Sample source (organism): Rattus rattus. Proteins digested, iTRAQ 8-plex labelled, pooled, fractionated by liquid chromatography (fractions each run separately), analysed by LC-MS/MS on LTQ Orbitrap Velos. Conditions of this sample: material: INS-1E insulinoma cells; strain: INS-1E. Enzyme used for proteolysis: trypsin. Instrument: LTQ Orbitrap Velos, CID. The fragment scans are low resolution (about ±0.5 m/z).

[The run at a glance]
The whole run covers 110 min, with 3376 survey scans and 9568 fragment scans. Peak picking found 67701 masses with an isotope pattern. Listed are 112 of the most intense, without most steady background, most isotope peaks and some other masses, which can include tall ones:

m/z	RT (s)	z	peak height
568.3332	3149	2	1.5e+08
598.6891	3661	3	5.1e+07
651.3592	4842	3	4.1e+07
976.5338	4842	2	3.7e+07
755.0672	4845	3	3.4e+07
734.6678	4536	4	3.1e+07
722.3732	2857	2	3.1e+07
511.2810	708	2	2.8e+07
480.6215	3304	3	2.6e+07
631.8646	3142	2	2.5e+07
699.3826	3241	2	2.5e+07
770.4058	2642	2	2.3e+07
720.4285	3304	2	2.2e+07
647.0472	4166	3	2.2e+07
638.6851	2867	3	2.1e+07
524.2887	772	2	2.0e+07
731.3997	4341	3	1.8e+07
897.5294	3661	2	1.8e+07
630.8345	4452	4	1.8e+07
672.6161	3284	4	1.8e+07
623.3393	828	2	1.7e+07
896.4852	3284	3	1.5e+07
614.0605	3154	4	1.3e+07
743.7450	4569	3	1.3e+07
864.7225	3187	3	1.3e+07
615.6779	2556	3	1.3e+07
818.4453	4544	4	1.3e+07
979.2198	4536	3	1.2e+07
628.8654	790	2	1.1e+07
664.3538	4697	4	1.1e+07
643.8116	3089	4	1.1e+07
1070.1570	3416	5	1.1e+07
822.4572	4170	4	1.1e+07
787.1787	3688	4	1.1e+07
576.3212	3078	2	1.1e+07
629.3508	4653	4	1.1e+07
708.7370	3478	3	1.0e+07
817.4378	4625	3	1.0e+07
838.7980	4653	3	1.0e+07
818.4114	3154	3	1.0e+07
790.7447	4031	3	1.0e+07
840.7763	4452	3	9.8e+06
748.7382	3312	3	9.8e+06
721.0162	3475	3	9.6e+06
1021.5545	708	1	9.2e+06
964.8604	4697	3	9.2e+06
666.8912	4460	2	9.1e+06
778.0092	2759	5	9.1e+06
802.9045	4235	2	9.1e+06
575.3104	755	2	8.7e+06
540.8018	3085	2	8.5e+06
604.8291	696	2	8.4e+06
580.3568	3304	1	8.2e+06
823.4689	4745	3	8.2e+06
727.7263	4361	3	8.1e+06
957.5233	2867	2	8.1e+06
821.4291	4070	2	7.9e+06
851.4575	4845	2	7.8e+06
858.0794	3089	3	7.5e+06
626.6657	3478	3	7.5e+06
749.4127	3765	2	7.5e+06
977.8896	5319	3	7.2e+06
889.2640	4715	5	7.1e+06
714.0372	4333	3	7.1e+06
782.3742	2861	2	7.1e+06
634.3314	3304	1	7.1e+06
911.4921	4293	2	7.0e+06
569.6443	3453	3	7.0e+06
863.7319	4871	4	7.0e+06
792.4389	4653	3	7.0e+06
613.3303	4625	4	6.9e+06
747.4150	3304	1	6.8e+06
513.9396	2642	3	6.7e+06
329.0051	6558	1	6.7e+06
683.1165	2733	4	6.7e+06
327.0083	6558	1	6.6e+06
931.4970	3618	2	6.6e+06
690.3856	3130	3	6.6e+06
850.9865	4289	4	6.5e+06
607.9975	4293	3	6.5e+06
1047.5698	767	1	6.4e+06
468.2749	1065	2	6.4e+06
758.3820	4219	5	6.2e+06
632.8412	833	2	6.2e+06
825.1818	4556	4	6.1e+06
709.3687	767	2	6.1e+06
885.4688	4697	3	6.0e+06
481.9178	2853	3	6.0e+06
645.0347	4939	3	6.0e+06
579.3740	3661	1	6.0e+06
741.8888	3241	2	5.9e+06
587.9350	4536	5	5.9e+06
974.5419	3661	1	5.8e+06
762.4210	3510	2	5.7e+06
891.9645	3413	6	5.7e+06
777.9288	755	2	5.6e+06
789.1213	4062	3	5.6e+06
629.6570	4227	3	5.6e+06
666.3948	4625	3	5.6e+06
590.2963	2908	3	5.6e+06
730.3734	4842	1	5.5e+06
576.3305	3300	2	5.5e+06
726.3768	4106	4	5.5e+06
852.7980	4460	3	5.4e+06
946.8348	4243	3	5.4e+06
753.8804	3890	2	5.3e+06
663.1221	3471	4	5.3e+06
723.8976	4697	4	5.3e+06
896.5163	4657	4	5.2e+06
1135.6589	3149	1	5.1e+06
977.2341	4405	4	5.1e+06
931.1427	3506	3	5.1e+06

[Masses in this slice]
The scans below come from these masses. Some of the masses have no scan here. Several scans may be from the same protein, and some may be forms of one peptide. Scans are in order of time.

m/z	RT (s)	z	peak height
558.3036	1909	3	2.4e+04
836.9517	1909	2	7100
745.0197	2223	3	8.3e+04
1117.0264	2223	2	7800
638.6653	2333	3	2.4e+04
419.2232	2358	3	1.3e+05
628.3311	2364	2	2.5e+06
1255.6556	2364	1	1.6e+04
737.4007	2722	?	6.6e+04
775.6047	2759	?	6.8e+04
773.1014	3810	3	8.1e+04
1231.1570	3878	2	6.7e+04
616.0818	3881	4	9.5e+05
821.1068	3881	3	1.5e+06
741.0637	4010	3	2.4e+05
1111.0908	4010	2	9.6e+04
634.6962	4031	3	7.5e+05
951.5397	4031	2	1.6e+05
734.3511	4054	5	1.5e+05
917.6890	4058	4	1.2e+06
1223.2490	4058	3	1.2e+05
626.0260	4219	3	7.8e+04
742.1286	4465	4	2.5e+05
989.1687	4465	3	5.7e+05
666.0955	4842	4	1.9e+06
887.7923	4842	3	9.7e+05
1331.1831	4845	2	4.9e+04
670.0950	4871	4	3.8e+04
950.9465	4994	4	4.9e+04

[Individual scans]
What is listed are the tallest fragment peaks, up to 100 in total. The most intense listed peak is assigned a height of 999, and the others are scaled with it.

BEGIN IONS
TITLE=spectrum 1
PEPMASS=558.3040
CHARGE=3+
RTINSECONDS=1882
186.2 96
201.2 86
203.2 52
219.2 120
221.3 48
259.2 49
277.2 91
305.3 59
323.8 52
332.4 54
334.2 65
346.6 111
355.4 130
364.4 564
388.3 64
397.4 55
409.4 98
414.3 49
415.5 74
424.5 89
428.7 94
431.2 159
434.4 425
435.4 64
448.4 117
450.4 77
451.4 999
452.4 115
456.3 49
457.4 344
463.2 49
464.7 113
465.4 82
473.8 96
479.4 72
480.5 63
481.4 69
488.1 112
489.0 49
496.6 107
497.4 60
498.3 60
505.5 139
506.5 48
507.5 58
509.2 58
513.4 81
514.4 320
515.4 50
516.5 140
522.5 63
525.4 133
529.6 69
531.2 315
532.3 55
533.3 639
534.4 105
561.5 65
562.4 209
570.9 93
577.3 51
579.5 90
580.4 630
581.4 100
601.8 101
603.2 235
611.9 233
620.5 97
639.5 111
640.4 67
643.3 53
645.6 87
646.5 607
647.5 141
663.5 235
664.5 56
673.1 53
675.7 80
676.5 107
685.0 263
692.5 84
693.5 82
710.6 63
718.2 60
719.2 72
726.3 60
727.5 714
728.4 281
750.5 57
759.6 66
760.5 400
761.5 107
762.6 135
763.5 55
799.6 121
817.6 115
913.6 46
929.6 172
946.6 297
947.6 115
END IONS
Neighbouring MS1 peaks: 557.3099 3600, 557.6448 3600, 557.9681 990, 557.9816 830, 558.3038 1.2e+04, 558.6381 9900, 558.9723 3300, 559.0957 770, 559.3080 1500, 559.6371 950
Sequence: [iTRAQ8plex]-EVLNGEM[Oxidation]EK[iTRAQ8plex] [high]
Peak assignments:
| m/z | ion |
|---|---|
| 364.4 | y3++ |
| 409.4 | b5++ |
| 434.4 | b1 |
| 435.4 | b1 13C |
| 451.4 | y1 |
| 452.4 | y1 13C |
| 457.4 | y5++ |
| 473.8 | b6++ |
| 514.4 | y6++ |
| 533.3 | b2 |
| 534.4 | b2 13C |
| 570.9 | y7++ |
| 580.4 | y2 |
| 581.4 | y2 13C |
| 620.5 | y8++ |
| 646.5 | b3 |
| 647.5 | b3 13C |
| 727.5 | y3 |
| 728.4 | y3 13C |
| 760.5 | b4 |
| 761.5 | b4 13C |
| 799.6 | b5-H2O |
| 817.6 | b5 |
| 913.6 | y5 |
| 946.6 | b6 |
| 947.6 | b6 13C |

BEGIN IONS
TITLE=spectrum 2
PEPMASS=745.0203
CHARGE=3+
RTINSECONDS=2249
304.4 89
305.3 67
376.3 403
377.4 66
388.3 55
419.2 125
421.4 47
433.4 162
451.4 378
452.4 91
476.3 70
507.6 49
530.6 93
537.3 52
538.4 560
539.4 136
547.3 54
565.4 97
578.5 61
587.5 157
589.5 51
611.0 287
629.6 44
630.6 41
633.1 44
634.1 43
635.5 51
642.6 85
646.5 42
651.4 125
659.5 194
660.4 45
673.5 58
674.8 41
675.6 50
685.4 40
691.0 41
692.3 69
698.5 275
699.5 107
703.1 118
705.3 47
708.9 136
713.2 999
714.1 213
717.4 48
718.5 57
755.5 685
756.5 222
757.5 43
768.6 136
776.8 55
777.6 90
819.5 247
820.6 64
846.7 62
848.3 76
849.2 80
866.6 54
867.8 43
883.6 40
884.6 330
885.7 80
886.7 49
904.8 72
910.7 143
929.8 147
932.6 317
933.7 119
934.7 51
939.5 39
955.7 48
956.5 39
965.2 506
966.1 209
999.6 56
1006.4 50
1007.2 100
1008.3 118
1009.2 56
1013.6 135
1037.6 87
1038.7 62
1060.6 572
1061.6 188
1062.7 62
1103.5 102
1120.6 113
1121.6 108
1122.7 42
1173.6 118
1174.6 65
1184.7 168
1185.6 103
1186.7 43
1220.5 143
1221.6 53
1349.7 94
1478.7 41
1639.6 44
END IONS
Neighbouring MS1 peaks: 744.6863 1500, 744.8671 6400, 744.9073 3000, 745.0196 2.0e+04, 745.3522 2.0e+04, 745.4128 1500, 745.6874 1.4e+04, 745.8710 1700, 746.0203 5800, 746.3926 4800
Sequence: [iTRAQ8plex]-AGPEC[Carbamidomethyl]LQC[Carbamidomethyl]EEGC[Carbamidomethyl]SK[iTRAQ8plex] [high]
Peak assignments:
| m/z | ion |
|---|---|
| 376.3 | b1 |
| 377.4 | b1 13C |
| 433.4 | b2 |
| 451.4 | y1 |
| 452.4 | y1 13C |
| 538.4 | y2 |
| 539.4 | y2 13C |
| 587.5 | y7++ |
| 611.0 | b8++ |
| 642.6 | y8-H2O++ |
| 651.4 | y8++ |
| 659.5 | b4 |
| 660.4 | b4 13C |
| 675.6 | b9++ |
| 698.5 | y3 |
| 699.5 | y3 13C |
| 755.5 | y4 |
| 756.5 | y4 13C |
| 768.6 | b11++ |
| 819.5 | b5 |
| 820.6 | b5 13C |
| 884.6 | y5 |
| 885.7 | y5 13C |
| 929.8 | y13++ |
| 932.6 | b6 |
| 933.7 | b6 13C |
| 1013.6 | y6 |
| 1060.6 | b7 |
| 1061.6 | b7 13C |
| 1173.6 | y7 |
| 1174.6 | y7 13C |
| 1220.5 | b8 |
| 1221.6 | b8 13C |
| 1349.7 | b9 |
| 1478.7 | b10 |

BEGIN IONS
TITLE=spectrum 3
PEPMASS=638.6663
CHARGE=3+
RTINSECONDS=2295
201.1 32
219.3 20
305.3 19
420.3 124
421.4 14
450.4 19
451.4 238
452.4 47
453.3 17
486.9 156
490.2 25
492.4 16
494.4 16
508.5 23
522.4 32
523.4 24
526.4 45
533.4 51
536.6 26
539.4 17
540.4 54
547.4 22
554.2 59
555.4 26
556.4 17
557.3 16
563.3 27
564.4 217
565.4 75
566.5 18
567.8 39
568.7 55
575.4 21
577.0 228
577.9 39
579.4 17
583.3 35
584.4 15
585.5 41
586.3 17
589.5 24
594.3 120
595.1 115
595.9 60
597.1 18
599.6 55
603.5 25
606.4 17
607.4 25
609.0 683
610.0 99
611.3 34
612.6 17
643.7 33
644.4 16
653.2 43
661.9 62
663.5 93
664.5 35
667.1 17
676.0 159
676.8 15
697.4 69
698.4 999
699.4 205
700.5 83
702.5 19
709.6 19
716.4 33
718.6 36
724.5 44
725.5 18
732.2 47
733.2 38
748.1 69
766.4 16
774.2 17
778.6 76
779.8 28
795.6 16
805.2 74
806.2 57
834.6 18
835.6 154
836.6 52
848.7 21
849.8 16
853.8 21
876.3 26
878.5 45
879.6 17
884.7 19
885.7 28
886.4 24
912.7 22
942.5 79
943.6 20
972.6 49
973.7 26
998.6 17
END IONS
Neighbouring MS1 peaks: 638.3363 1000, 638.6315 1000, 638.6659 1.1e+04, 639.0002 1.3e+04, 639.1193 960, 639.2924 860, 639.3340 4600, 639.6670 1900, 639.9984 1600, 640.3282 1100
Sequence: [iTRAQ8plex]-DYDPM[Oxidation]HGDVIK[iTRAQ8plex] [high]
Peak assignments:
| m/z | ion |
|---|---|
| 420.3 | b1 |
| 421.4 | b1 13C |
| 451.4 | y1 |
| 452.4 | y1 13C |
| 486.9 | y6++ |
| 540.4 | b6++ |
| 547.4 | y2-NH3 |
| 564.4 | y2 |
| 583.3 | b2 |
| 584.4 | b2 13C |
| 609.0 | y8++ |
| 663.5 | y3 |
| 664.5 | y3 13C |
| 676.0 | b9++ |
| 698.4 | b3 |
| 699.4 | b3 13C |
| 778.6 | y4 |
| 835.6 | y5 |
| 836.6 | y5 13C |
| 942.5 | b5 |
| 943.6 | b5 13C |
| 972.6 | y6 |
| 973.7 | y6 13C |

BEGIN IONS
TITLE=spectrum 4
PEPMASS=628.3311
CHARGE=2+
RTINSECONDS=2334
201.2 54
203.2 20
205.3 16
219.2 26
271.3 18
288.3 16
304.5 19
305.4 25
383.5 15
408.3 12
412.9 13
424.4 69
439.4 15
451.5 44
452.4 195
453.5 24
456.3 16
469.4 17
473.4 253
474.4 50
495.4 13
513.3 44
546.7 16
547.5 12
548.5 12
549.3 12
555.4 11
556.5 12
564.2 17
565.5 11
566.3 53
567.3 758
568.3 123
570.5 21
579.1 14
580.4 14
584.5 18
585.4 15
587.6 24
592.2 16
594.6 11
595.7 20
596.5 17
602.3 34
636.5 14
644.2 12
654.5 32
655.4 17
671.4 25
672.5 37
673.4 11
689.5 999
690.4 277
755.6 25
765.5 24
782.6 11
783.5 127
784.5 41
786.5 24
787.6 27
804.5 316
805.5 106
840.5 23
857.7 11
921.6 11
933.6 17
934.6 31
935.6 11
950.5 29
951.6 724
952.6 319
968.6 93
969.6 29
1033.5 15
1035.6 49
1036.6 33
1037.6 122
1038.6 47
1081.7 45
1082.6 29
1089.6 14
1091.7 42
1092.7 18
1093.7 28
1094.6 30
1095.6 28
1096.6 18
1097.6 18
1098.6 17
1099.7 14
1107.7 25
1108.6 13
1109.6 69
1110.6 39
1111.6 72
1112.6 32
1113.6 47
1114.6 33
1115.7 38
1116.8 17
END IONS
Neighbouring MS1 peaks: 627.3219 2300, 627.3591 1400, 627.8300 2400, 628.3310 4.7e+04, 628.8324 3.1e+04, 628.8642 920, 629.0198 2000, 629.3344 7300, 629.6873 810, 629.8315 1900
Sequence: [iTRAQ8plex]-FDSEGQLR [high]
Peak assignments:
| m/z | ion |
|---|---|
| 424.4 | a1 |
| 452.4 | b1 |
| 453.5 | b1 13C |
| 473.4 | y4 |
| 474.4 | y4 13C |
| 567.3 | b2 |
| 568.3 | b2 13C |
| 602.3 | y5 |
| 654.5 | b3 |
| 655.4 | b3 13C |
| 671.4 | y6-H2O |
| 672.5 | y6-NH3 |
| 673.4 | y6-NH3 13C |
| 689.5 | y6 |
| 690.4 | y6 13C |
| 765.5 | b4-H2O |
| 783.5 | b4 |
| 784.5 | b4 13C |
| 786.5 | y7-H2O |
| 804.5 | y7 |
| 805.5 | y7 13C |
| 840.5 | b5 |
| 950.5 | b6-H2O |
| 951.6 | b6-NH3 |
| 952.6 | b6-NH3 13C |
| 968.6 | b6 |
| 969.6 | b6 13C |
| 1081.7 | b7 |
| 1082.6 | b7 13C |

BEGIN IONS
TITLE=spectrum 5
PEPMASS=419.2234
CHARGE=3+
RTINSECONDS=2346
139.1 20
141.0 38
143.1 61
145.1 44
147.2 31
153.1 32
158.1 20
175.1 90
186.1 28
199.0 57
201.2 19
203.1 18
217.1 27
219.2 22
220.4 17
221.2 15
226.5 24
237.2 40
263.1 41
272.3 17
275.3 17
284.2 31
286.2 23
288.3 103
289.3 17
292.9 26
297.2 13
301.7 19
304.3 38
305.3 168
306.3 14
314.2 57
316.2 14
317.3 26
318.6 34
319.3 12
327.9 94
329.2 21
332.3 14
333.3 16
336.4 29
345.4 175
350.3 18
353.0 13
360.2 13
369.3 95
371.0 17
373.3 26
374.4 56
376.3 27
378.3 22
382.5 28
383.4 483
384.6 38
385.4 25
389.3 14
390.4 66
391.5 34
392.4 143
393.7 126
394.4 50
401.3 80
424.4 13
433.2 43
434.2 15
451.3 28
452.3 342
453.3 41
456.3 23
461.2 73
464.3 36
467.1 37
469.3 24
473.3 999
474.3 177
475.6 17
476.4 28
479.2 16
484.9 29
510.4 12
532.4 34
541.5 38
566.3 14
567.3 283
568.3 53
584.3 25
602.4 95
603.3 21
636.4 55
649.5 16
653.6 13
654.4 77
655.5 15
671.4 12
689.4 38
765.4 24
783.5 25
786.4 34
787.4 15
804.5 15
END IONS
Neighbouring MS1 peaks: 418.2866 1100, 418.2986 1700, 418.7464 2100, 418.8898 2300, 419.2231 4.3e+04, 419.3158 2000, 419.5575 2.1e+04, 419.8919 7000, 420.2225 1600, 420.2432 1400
Same neutral mass as scan 4, in a different charge state and at about the same time. Recurring here: scan 4's b1, b2, b3, b4, y4, y5 and y6.
Sequence: [iTRAQ8plex]-FDSEGQLR [high]
Peak assignments:
| m/z | ion |
|---|---|
| 175.1 | y1 |
| 237.2 | y4++ |
| 288.3 | y2 |
| 327.9 | b3++ |
| 345.4 | y6++ |
| 383.4 | b4-H2O++ |
| 392.4 | b4++ |
| 393.7 | y7-H2O++ |
| 452.3 | b1 |
| 453.3 | b1 13C |
| 473.3 | y4 |
| 474.3 | y4 13C |
| 567.3 | b2 |
| 568.3 | b2 13C |
| 602.4 | y5 |
| 603.3 | y5 13C |
| 636.4 | b3-H2O |
| 654.4 | b3 |
| 655.5 | b3 13C |
| 689.4 | y6 |
| 783.5 | b4 |

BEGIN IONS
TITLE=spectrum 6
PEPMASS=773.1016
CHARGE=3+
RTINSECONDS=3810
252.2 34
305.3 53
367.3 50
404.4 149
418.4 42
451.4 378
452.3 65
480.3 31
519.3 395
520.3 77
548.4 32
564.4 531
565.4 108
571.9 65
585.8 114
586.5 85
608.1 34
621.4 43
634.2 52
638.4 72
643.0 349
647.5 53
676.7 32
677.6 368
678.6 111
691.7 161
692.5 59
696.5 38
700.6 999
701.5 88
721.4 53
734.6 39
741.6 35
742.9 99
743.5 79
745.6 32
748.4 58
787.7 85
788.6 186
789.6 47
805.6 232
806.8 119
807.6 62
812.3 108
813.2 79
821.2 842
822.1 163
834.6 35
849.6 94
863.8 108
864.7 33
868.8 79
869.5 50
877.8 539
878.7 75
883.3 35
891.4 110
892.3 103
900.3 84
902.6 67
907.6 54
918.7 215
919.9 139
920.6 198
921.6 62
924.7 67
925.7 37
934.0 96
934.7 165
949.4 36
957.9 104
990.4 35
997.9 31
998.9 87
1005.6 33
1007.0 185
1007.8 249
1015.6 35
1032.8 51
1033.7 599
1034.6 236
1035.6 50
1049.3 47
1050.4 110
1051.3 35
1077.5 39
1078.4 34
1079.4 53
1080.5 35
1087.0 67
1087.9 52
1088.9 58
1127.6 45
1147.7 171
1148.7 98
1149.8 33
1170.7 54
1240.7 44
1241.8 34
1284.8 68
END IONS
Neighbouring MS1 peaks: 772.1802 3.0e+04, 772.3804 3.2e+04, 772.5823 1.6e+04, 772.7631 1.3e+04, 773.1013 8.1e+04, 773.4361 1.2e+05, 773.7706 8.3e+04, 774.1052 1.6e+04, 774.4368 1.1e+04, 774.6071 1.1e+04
Sequence: [iTRAQ8plex]-VDQDSALHNDLQILK[iTRAQ8plex] [high]
Peak assignments:
| m/z | ion |
|---|---|
| 404.4 | b1 |
| 451.4 | y1 |
| 452.3 | y1 13C |
| 519.3 | b2 |
| 520.3 | b2 13C |
| 564.4 | y2 |
| 565.4 | y2 13C |
| 585.8 | b8++ |
| 643.0 | b9++ or y8++ |
| 647.5 | b3 |
| 677.6 | y3 |
| 678.6 | y3 13C |
| 700.6 | b10++ |
| 787.7 | y4-H2O |
| 788.6 | y4-NH3 |
| 789.6 | y4-NH3 13C |
| 805.6 | y4 |
| 806.8 | y4 13C |
| 821.2 | b12++ |
| 849.6 | b5 |
| 877.8 | b13++ |
| 900.3 | y13++ |
| 918.7 | y5 |
| 919.9 | y5 13C |
| 920.6 | b6 |
| 921.6 | b6 13C |
| 934.0 | b14++ |
| 957.9 | y14++ |
| 1015.6 | b7-H2O |
| 1033.7 | b7 or y6 |
| 1147.7 | y7 |
| 1148.7 | y7 13C |
| 1170.7 | b8 |

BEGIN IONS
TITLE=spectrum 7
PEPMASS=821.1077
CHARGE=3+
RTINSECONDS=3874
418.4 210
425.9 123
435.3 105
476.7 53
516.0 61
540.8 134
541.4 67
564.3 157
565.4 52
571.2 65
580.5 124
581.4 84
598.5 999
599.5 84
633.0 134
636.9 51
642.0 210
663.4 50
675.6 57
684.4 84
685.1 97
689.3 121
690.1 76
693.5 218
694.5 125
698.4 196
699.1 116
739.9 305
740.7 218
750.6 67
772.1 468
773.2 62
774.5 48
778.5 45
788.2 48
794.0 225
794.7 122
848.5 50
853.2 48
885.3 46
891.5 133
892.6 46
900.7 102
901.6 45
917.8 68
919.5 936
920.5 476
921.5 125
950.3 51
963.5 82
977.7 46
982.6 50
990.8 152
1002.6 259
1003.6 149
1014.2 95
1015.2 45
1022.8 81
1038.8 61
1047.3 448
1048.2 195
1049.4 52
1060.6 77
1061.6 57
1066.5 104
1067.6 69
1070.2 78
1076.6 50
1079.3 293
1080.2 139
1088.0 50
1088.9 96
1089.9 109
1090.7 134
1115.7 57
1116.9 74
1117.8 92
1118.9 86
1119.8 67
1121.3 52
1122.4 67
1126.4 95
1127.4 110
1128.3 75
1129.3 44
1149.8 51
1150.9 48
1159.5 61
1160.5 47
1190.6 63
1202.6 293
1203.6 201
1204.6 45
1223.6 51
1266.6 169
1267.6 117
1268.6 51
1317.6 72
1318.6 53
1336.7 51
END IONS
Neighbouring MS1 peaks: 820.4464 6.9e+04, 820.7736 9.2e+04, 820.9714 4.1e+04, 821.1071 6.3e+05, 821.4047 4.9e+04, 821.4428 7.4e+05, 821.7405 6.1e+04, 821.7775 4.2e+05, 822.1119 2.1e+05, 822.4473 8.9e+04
Sequence: [iTRAQ8plex]-LK[iTRAQ8plex]TEDSLM[Oxidation]PEEEFLR [high]
Peak assignments:
| m/z | ion |
|---|---|
| 418.4 | b1 |
| 425.9 | b2++ |
| 435.3 | y3 |
| 540.8 | b4++ |
| 564.3 | y4 |
| 565.4 | y4 13C |
| 598.5 | b5++ |
| 642.0 | b6++ |
| 693.5 | y5 |
| 694.5 | y5 13C |
| 698.4 | b7++ |
| 772.1 | b8++ |
| 919.5 | y7 |
| 920.5 | y7 13C |
| 1014.2 | b12++ |
| 1022.8 | y14++ |
| 1066.5 | y8 |
| 1067.6 | y8 13C |
| 1266.6 | y10 |
| 1267.6 | y10 13C |

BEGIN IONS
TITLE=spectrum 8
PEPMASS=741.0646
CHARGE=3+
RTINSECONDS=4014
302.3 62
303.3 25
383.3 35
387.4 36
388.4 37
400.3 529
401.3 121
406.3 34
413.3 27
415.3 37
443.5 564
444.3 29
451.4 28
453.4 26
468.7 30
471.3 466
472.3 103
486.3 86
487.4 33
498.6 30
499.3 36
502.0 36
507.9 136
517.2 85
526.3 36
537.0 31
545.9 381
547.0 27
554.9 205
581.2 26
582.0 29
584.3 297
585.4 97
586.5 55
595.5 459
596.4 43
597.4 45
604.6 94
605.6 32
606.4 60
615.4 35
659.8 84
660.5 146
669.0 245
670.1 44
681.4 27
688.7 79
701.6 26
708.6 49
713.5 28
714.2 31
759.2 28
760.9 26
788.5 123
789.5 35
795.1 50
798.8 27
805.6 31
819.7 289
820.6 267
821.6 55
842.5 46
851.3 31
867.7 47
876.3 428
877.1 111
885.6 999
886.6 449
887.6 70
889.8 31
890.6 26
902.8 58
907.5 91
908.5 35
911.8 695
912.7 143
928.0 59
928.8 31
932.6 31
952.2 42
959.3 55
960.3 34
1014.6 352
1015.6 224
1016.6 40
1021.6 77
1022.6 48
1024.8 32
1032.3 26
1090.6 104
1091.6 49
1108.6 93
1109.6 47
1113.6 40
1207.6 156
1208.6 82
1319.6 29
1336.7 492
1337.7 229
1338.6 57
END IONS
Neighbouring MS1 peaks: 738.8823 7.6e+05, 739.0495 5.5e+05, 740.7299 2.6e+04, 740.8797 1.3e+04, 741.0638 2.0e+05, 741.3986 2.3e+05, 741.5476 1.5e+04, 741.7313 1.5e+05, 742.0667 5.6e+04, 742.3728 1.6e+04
Sequence: [iTRAQ8plex]-TSLDVSNSVEPGFLAPGAR [high]
Peak assignments:
| m/z | ion |
|---|---|
| 383.3 | y4-NH3 |
| 400.3 | y4 |
| 401.3 | y4 13C |
| 406.3 | b1 |
| 443.5 | y9++ |
| 471.3 | y5 |
| 472.3 | y5 13C |
| 507.9 | y10++ |
| 554.9 | b8++ |
| 584.3 | y6 |
| 585.4 | y6 13C |
| 595.5 | b9-H2O++ |
| 604.6 | b9++ |
| 606.4 | b3 |
| 669.0 | b10++ |
| 713.5 | y7-H2O |
| 788.5 | y8 |
| 789.5 | y8 13C |
| 819.7 | b13++ |
| 876.3 | b14++ |
| 885.6 | y9 |
| 886.6 | y9 13C |
| 907.5 | b6 |
| 911.8 | b15++ |
| 1014.6 | y10 |
| 1015.6 | y10 13C |
| 1021.6 | b7 |
| 1022.6 | b7 13C |
| 1090.6 | b8-H2O |
| 1108.6 | b8 |
| 1109.6 | b8 13C |
| 1113.6 | y11 |
| 1207.6 | b9 |
| 1208.6 | b9 13C |
| 1336.7 | b10 |
| 1337.7 | b10 13C |

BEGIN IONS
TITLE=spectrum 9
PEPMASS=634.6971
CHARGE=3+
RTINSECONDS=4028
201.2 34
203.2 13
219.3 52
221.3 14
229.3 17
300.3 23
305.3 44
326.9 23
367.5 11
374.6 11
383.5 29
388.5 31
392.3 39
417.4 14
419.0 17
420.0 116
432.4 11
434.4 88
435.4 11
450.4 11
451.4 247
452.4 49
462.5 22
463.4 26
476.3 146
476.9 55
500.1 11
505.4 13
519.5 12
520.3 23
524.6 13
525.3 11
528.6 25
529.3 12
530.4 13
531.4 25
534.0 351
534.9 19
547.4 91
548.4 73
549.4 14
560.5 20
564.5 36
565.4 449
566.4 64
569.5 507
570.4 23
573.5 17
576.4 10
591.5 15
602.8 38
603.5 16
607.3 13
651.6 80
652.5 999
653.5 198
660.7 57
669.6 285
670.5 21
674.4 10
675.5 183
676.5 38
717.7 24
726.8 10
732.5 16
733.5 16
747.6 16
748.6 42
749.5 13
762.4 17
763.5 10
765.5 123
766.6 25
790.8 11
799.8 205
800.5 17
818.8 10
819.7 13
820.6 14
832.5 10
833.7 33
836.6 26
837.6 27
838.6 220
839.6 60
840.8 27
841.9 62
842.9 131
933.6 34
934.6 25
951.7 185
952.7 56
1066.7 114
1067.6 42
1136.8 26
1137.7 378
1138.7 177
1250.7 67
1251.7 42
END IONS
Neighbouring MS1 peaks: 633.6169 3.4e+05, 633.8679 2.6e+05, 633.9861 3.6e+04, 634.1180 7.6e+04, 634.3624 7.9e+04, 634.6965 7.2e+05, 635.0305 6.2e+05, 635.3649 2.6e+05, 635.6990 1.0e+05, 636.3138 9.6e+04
Sequence: [iTRAQ8plex]-ELQYIDAISNK[iTRAQ8plex] [high]
Peak assignments:
| m/z | ion |
|---|---|
| 326.9 | y3++ |
| 420.0 | b4++ |
| 434.4 | b1 |
| 435.4 | b1 13C |
| 451.4 | y1 |
| 452.4 | y1 13C |
| 476.3 | y6++ or b5++ |
| 534.0 | b6++ |
| 547.4 | b2 |
| 560.5 | b7-H2O++ |
| 565.4 | y2 |
| 566.4 | y2 13C |
| 569.5 | b7++ |
| 652.5 | y3 |
| 653.5 | y3 13C |
| 669.6 | b9++ or y9-H2O++ |
| 675.5 | b3 |
| 676.5 | b3 13C |
| 748.6 | y4-NH3 |
| 749.5 | y4-NH3 13C |
| 765.5 | y4 |
| 766.6 | y4 13C |
| 836.6 | y5 |
| 838.6 | b4 |
| 839.6 | b4 13C |
| 951.7 | y6 or b5 |
| 1066.7 | b6 |
| 1067.6 | b6 13C |
| 1137.7 | b7 |
| 1138.7 | b7 13C |
| 1250.7 | b8 |
| 1251.7 | b8 13C |

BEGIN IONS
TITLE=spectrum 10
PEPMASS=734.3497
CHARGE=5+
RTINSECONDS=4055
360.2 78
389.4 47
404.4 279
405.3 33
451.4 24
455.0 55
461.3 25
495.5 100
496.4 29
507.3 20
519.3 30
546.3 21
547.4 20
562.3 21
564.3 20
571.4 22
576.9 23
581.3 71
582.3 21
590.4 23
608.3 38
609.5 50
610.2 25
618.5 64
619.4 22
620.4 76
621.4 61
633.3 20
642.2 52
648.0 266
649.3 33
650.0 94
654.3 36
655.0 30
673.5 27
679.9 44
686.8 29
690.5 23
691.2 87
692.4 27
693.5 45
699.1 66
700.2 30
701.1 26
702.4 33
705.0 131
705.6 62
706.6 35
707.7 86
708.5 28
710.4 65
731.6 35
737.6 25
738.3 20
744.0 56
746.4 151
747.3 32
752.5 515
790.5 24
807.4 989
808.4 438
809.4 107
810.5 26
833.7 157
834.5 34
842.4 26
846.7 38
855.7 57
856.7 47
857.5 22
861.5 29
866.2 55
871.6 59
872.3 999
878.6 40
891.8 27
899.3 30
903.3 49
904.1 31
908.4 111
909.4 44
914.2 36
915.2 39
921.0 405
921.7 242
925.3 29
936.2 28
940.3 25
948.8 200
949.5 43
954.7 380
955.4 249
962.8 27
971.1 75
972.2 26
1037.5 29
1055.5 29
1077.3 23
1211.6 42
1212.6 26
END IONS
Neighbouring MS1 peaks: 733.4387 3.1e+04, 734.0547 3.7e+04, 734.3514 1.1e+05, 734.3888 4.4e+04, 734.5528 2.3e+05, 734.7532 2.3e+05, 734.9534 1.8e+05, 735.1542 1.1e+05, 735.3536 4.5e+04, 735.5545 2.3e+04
Sequence: [iTRAQ8plex]-GAGGALFVHRDTPENNPDTPFDFTPENYER [high]
Peak assignments:
| m/z | ion |
|---|---|
| 404.4 | y6++ |
| 581.3 | y4 |
| 582.3 | y4 13C |
| 618.5 | b5 |
| 619.4 | b5 13C |
| 648.0 | b16+++ |
| 710.4 | y5 |
| 731.6 | b6 |
| 752.5 | b19+++ |
| 807.4 | y6 |
| 808.4 | y6 13C |
| 833.7 | b21+++ |
| 878.6 | b7 |
| 908.4 | y7 |
| 909.4 | y7 13C |
| 921.0 | b23+++ |
| 921.7 | y15++ |
| 954.7 | b24+++ |
| 1055.5 | y8 |

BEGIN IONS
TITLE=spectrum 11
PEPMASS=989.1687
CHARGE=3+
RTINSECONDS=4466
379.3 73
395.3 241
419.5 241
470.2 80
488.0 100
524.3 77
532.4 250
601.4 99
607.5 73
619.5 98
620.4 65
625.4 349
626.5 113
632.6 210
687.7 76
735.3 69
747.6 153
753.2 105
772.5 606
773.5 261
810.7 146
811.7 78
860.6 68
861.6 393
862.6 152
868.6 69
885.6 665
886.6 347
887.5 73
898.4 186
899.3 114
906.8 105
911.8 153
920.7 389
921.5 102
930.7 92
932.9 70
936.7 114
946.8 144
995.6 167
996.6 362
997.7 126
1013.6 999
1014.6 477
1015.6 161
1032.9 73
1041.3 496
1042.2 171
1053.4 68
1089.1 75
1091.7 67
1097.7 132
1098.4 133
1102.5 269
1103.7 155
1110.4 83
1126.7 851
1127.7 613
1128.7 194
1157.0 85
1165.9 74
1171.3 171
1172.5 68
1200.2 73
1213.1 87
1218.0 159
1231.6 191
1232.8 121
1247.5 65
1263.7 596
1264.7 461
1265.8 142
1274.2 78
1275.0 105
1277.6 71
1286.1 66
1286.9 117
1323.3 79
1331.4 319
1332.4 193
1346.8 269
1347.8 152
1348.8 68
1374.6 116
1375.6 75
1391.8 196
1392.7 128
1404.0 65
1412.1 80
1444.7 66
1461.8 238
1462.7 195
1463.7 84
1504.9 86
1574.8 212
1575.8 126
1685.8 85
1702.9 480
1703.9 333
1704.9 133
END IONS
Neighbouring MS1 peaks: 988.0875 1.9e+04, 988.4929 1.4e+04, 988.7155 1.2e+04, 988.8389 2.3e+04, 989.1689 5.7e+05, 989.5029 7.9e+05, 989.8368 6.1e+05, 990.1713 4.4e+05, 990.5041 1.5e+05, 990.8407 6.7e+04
Sequence: [iTRAQ8plex]-NLSQNIQEDDLQHLQLFTEYGR [high]
Peak assignments:
| m/z | ion |
|---|---|
| 395.3 | y3 |
| 419.5 | b1 |
| 524.3 | y4 |
| 532.4 | b2 |
| 601.4 | b3-H2O |
| 607.5 | y5-H2O |
| 619.5 | b3 |
| 625.4 | y5 |
| 626.5 | y5 13C |
| 632.6 | y10++ |
| 747.6 | b4 |
| 753.2 | y12++ |
| 772.5 | y6 |
| 773.5 | y6 13C |
| 810.7 | y13++ |
| 861.6 | b5 |
| 862.6 | b5 13C |
| 885.6 | y7 |
| 886.6 | y7 13C |
| 920.7 | b13++ |
| 995.6 | y8-H2O |
| 996.6 | y16++ |
| 1013.6 | y8 |
| 1014.6 | y8 13C |
| 1041.3 | b15++ |
| 1053.4 | y17++ |
| 1097.7 | b16++ |
| 1110.4 | y18++ |
| 1126.7 | y9 |
| 1127.7 | y9 13C |
| 1171.3 | b17++ |
| 1218.0 | y20++ |
| 1231.6 | b8 |
| 1232.8 | b8 13C |
| 1263.7 | y10 |
| 1264.7 | y10 13C |
| 1274.2 | y21++ |
| 1286.1 | b19++ |
| 1346.8 | b9 |
| 1347.8 | b9 13C |
| 1391.8 | y11 |
| 1392.7 | y11 13C |
| 1444.7 | b10-NH3 |
| 1461.8 | b10 |
| 1462.7 | b10 13C |
| 1504.9 | y12 |
| 1574.8 | b11 |
| 1575.8 | b11 13C |
| 1702.9 | b12 |
| 1703.9 | b12 13C |

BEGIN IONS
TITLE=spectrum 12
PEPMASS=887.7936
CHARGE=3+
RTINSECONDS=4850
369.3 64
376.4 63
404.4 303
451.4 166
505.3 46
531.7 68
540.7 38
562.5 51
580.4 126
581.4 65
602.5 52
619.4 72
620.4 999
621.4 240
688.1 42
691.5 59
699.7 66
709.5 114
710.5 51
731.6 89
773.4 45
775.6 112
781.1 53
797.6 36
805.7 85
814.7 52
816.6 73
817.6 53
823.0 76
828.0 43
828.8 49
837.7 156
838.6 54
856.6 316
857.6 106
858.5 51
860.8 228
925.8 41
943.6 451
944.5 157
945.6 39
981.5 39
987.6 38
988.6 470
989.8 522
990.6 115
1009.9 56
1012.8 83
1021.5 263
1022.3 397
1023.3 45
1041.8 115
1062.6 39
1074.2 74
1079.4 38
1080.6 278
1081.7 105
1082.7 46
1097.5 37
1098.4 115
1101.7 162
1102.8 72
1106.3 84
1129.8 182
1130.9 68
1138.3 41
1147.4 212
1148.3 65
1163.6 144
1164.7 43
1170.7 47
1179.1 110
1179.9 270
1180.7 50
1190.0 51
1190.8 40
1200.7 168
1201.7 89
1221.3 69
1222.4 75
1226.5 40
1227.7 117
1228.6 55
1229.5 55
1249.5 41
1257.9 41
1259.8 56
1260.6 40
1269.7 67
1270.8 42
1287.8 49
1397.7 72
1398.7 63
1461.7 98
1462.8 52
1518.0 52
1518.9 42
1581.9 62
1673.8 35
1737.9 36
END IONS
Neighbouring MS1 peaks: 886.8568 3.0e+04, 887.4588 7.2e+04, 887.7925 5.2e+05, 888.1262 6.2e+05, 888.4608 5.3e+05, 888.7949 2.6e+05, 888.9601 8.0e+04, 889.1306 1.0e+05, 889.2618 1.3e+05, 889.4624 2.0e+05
Sequence: [iTRAQ8plex]-VTDPVGDIVSFM[Oxidation]HSFEEK[iTRAQ8plex] [high]
Peak assignments:
| m/z | ion |
|---|---|
| 376.4 | a1 |
| 404.4 | b1 |
| 451.4 | y1 |
| 505.3 | b2 |
| 580.4 | y2 |
| 620.4 | b3 |
| 621.4 | b3 13C |
| 691.5 | y3-H2O |
| 709.5 | y3 |
| 710.5 | y3 13C |
| 731.6 | y9++ |
| 781.1 | y10++ |
| 816.6 | b5 |
| 837.7 | y11++ |
| 856.6 | y4 |
| 857.6 | y4 13C |
| 943.6 | y5 |
| 944.5 | y5 13C |
| 988.6 | b7 |
| 1021.5 | y15++ |
| 1041.8 | b16++ |
| 1062.6 | y6-H2O |
| 1080.6 | y6 |
| 1081.7 | y6 13C |
| 1101.7 | b8 |
| 1102.8 | b8 13C |
| 1106.3 | b17++ |
| 1129.8 | y17++ |
| 1200.7 | b9 |
| 1201.7 | b9 13C |
| 1227.7 | y7 |
| 1228.6 | y7 13C |
| 1287.8 | b10 |
| 1461.7 | y9 |
| 1462.8 | y9 13C |
| 1581.9 | b12 |
| 1673.8 | y11 |

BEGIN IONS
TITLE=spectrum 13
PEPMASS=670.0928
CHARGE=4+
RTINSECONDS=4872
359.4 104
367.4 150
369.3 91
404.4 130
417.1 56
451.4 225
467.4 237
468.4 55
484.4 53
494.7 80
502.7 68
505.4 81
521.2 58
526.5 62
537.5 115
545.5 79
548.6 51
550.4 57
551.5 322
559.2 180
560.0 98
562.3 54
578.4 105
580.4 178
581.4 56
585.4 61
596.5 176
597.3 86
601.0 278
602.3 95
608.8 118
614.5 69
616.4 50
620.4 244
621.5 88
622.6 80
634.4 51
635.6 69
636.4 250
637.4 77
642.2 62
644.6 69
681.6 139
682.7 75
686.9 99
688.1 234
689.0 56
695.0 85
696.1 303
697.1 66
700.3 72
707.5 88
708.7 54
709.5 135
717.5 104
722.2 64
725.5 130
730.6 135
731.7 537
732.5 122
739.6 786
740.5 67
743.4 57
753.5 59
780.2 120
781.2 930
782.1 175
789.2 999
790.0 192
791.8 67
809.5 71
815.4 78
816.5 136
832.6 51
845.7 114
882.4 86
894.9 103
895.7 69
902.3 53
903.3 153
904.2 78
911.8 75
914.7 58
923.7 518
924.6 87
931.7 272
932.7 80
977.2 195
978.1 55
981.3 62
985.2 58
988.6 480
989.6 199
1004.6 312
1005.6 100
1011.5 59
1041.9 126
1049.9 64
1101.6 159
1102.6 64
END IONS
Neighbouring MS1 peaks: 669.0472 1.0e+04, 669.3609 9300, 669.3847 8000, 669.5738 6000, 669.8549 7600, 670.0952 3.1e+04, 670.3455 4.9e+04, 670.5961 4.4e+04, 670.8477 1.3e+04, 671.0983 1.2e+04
Relative to scan 12, the neutral mass is about 15.98 Da heavier. The peaks in common include that scan's b2, b3, b5, b7, b8, y1, y2 and y3. Moved by the same mass, divided by the ion's charge: that scan's y9++ to 739.6, y10++ to 789.2, y11++ to 845.7.
Sequence: [iTRAQ8plex]-VTDPVGDIVSFM[Dioxidation]HSFEEK[iTRAQ8plex] [fairly high]
Peak assignments:
| m/z | ion |
|---|---|
| 404.4 | b1 |
| 451.4 | y1 |
| 505.4 | b2 |
| 551.5 | b8++ |
| 580.4 | y2 |
| 581.4 | y2 13C |
| 601.0 | b9++ |
| 620.4 | b3 |
| 621.5 | b3 13C |
| 696.1 | y8++ |
| 709.5 | y3 |
| 717.5 | b4 |
| 739.6 | y9++ |
| 789.2 | y10++ |
| 816.5 | b5 |
| 845.7 | y11++ |
| 931.7 | y13++ |
| 985.2 | b15++ |
| 988.6 | b7 |
| 989.6 | b7 13C |
| 1101.6 | b8 |
| 1102.6 | b8 13C |

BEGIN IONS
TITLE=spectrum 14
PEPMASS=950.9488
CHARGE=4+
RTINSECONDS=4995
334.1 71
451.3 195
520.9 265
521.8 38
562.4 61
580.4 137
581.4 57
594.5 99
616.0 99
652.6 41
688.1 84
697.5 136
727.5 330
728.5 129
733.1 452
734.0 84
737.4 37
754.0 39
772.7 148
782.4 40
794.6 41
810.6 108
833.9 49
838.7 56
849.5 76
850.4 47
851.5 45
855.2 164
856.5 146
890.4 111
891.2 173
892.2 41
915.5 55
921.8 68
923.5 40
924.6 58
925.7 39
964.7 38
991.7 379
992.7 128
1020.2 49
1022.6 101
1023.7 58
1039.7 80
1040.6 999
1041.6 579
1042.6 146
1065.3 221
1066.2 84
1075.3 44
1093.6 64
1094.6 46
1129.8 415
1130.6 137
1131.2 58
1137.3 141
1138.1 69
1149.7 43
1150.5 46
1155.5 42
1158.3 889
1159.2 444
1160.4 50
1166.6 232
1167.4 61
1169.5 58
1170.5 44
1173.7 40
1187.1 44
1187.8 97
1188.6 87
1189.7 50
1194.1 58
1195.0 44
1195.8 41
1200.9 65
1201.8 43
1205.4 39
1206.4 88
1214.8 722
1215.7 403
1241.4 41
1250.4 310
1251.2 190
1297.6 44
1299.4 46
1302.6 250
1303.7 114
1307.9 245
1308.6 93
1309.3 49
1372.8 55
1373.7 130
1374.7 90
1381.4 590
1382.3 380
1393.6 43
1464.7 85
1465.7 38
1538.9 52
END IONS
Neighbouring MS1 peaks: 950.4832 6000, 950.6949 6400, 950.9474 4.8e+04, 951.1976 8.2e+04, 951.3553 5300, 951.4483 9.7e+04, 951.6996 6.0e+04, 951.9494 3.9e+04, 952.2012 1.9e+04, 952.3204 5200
Sequence: [iTRAQ8plex]-W[Dioxidation]YYPFHYAPFASDFEGIADM[Oxidation]PSEFEK[iTRAQ8plex] [fairly high]
Peak assignments:
| m/z | ion |
|---|---|
| 451.3 | y1 |
| 520.9 | y6++ |
| 562.4 | y2-H2O |
| 580.4 | y2 |
| 581.4 | y2 13C |
| 594.5 | y7++ |
| 616.0 | b6++ |
| 697.5 | b7++ |
| 727.5 | y3 |
| 728.5 | y3 13C |
| 733.1 | b8++ |
| 849.5 | b3 |
| 850.4 | b3 13C |
| 855.2 | b10++ |
| 856.5 | y4 |
| 890.4 | b11++ |
| 991.7 | b13++ |
| 1022.6 | y6-H2O |
| 1023.7 | y6-H2O 13C |
| 1040.6 | y6 |
| 1041.6 | y6 13C |
| 1065.3 | b14++ |
| 1093.6 | b5 |
| 1094.6 | b5 13C |
| 1129.8 | b15++ |
| 1158.3 | b16++ |
| 1187.8 | y7 |
| 1188.6 | y7 13C |
| 1214.8 | b17++ |
| 1250.4 | b18++ |
| 1302.6 | y8 |
| 1303.7 | y8 13C |
| 1307.9 | b19++ |
| 1373.7 | y9 |
| 1374.7 | y9 13C |
| 1381.4 | b20++ |
| 1393.6 | b7 |
| 1464.7 | b8 |
| 1465.7 | b8 13C |

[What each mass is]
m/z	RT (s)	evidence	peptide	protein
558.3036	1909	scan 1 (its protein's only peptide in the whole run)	[iTRAQ8plex]-EVLNGEM[Oxidation]EK[iTRAQ8plex]	Atxn1 (rests on one peptide)
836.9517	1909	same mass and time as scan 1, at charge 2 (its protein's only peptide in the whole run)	[iTRAQ8plex]-EVLNGEM[Oxidation]EK[iTRAQ8plex]	Atxn1 (rests on one peptide)
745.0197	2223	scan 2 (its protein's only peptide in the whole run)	[iTRAQ8plex]-AGPEC[Carbamidomethyl]LQC[Carbamidomethyl]EEGC[Carbamidomethyl]SK[iTRAQ8plex]	Nfxl1 (rests on one peptide)
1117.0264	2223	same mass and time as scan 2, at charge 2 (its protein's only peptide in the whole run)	[iTRAQ8plex]-AGPEC[Carbamidomethyl]LQC[Carbamidomethyl]EEGC[Carbamidomethyl]SK[iTRAQ8plex]	Nfxl1 (rests on one peptide)
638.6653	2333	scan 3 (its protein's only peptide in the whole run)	[iTRAQ8plex]-DYDPM[Oxidation]HGDVIK[iTRAQ8plex]	Lyn (rests on one peptide)
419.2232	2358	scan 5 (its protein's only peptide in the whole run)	[iTRAQ8plex]-FDSEGQLR	Pck2 (rests on one peptide)
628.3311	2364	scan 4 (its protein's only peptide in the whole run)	[iTRAQ8plex]-FDSEGQLR	Pck2 (rests on one peptide)
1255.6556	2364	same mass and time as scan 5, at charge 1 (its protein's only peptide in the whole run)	[iTRAQ8plex]-FDSEGQLR	Pck2 (rests on one peptide)
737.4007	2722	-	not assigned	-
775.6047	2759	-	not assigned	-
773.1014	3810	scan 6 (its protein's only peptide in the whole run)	[iTRAQ8plex]-VDQDSALHNDLQILK[iTRAQ8plex]	Ube2q1 (rests on one peptide)
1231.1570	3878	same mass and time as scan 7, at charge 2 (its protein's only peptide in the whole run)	[iTRAQ8plex]-LK[iTRAQ8plex]TEDSLM[Oxidation]PEEEFLR	Sf3a1 (rests on one peptide)
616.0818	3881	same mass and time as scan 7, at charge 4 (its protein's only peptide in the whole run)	[iTRAQ8plex]-LK[iTRAQ8plex]TEDSLM[Oxidation]PEEEFLR	Sf3a1 (rests on one peptide)
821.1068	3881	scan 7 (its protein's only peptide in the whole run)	[iTRAQ8plex]-LK[iTRAQ8plex]TEDSLM[Oxidation]PEEEFLR	Sf3a1 (rests on one peptide)
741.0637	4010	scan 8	[iTRAQ8plex]-TSLDVSNSVEPGFLAPGAR	Nav1
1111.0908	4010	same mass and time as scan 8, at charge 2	[iTRAQ8plex]-TSLDVSNSVEPGFLAPGAR	Nav1
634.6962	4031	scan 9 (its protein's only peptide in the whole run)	[iTRAQ8plex]-ELQYIDAISNK[iTRAQ8plex]	Baiap2 (rests on one peptide)
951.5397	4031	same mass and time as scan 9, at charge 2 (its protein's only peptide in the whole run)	[iTRAQ8plex]-ELQYIDAISNK[iTRAQ8plex]	Baiap2 (rests on one peptide)
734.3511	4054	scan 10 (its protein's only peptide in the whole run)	[iTRAQ8plex]-GAGGALFVHRDTPENNPDTPFDFTPENYER	Ndufv2 (rests on one peptide)
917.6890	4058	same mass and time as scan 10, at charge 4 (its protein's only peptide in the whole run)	[iTRAQ8plex]-GAGGALFVHRDTPENNPDTPFDFTPENYER	Ndufv2 (rests on one peptide)
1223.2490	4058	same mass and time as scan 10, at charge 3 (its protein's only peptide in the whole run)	[iTRAQ8plex]-GAGGALFVHRDTPENNPDTPFDFTPENYER	Ndufv2 (rests on one peptide)
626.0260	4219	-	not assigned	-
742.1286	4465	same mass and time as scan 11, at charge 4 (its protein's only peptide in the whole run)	[iTRAQ8plex]-NLSQNIQEDDLQHLQLFTEYGR	Atl2 (rests on one peptide)
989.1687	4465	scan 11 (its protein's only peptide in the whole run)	[iTRAQ8plex]-NLSQNIQEDDLQHLQLFTEYGR	Atl2 (rests on one peptide)
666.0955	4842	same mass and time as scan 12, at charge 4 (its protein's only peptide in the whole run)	[iTRAQ8plex]-VTDPVGDIVSFM[Oxidation]HSFEEK[iTRAQ8plex]	Faf2 (rests on one peptide)
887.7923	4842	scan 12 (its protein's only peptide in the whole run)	[iTRAQ8plex]-VTDPVGDIVSFM[Oxidation]HSFEEK[iTRAQ8plex]	Faf2 (rests on one peptide)
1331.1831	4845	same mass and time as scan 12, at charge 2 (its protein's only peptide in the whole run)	[iTRAQ8plex]-VTDPVGDIVSFM[Oxidation]HSFEEK[iTRAQ8plex]	Faf2 (rests on one peptide)
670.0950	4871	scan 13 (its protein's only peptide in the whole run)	[iTRAQ8plex]-VTDPVGDIVSFM[Dioxidation]HSFEEK[iTRAQ8plex]	Faf2 (rests on one peptide)
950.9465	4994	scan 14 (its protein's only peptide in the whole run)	[iTRAQ8plex]-W[Dioxidation]YYPFHYAPFASDFEGIADM[Oxidation]PSEFEK[iTRAQ8plex]	Xrn2 (rests on one peptide)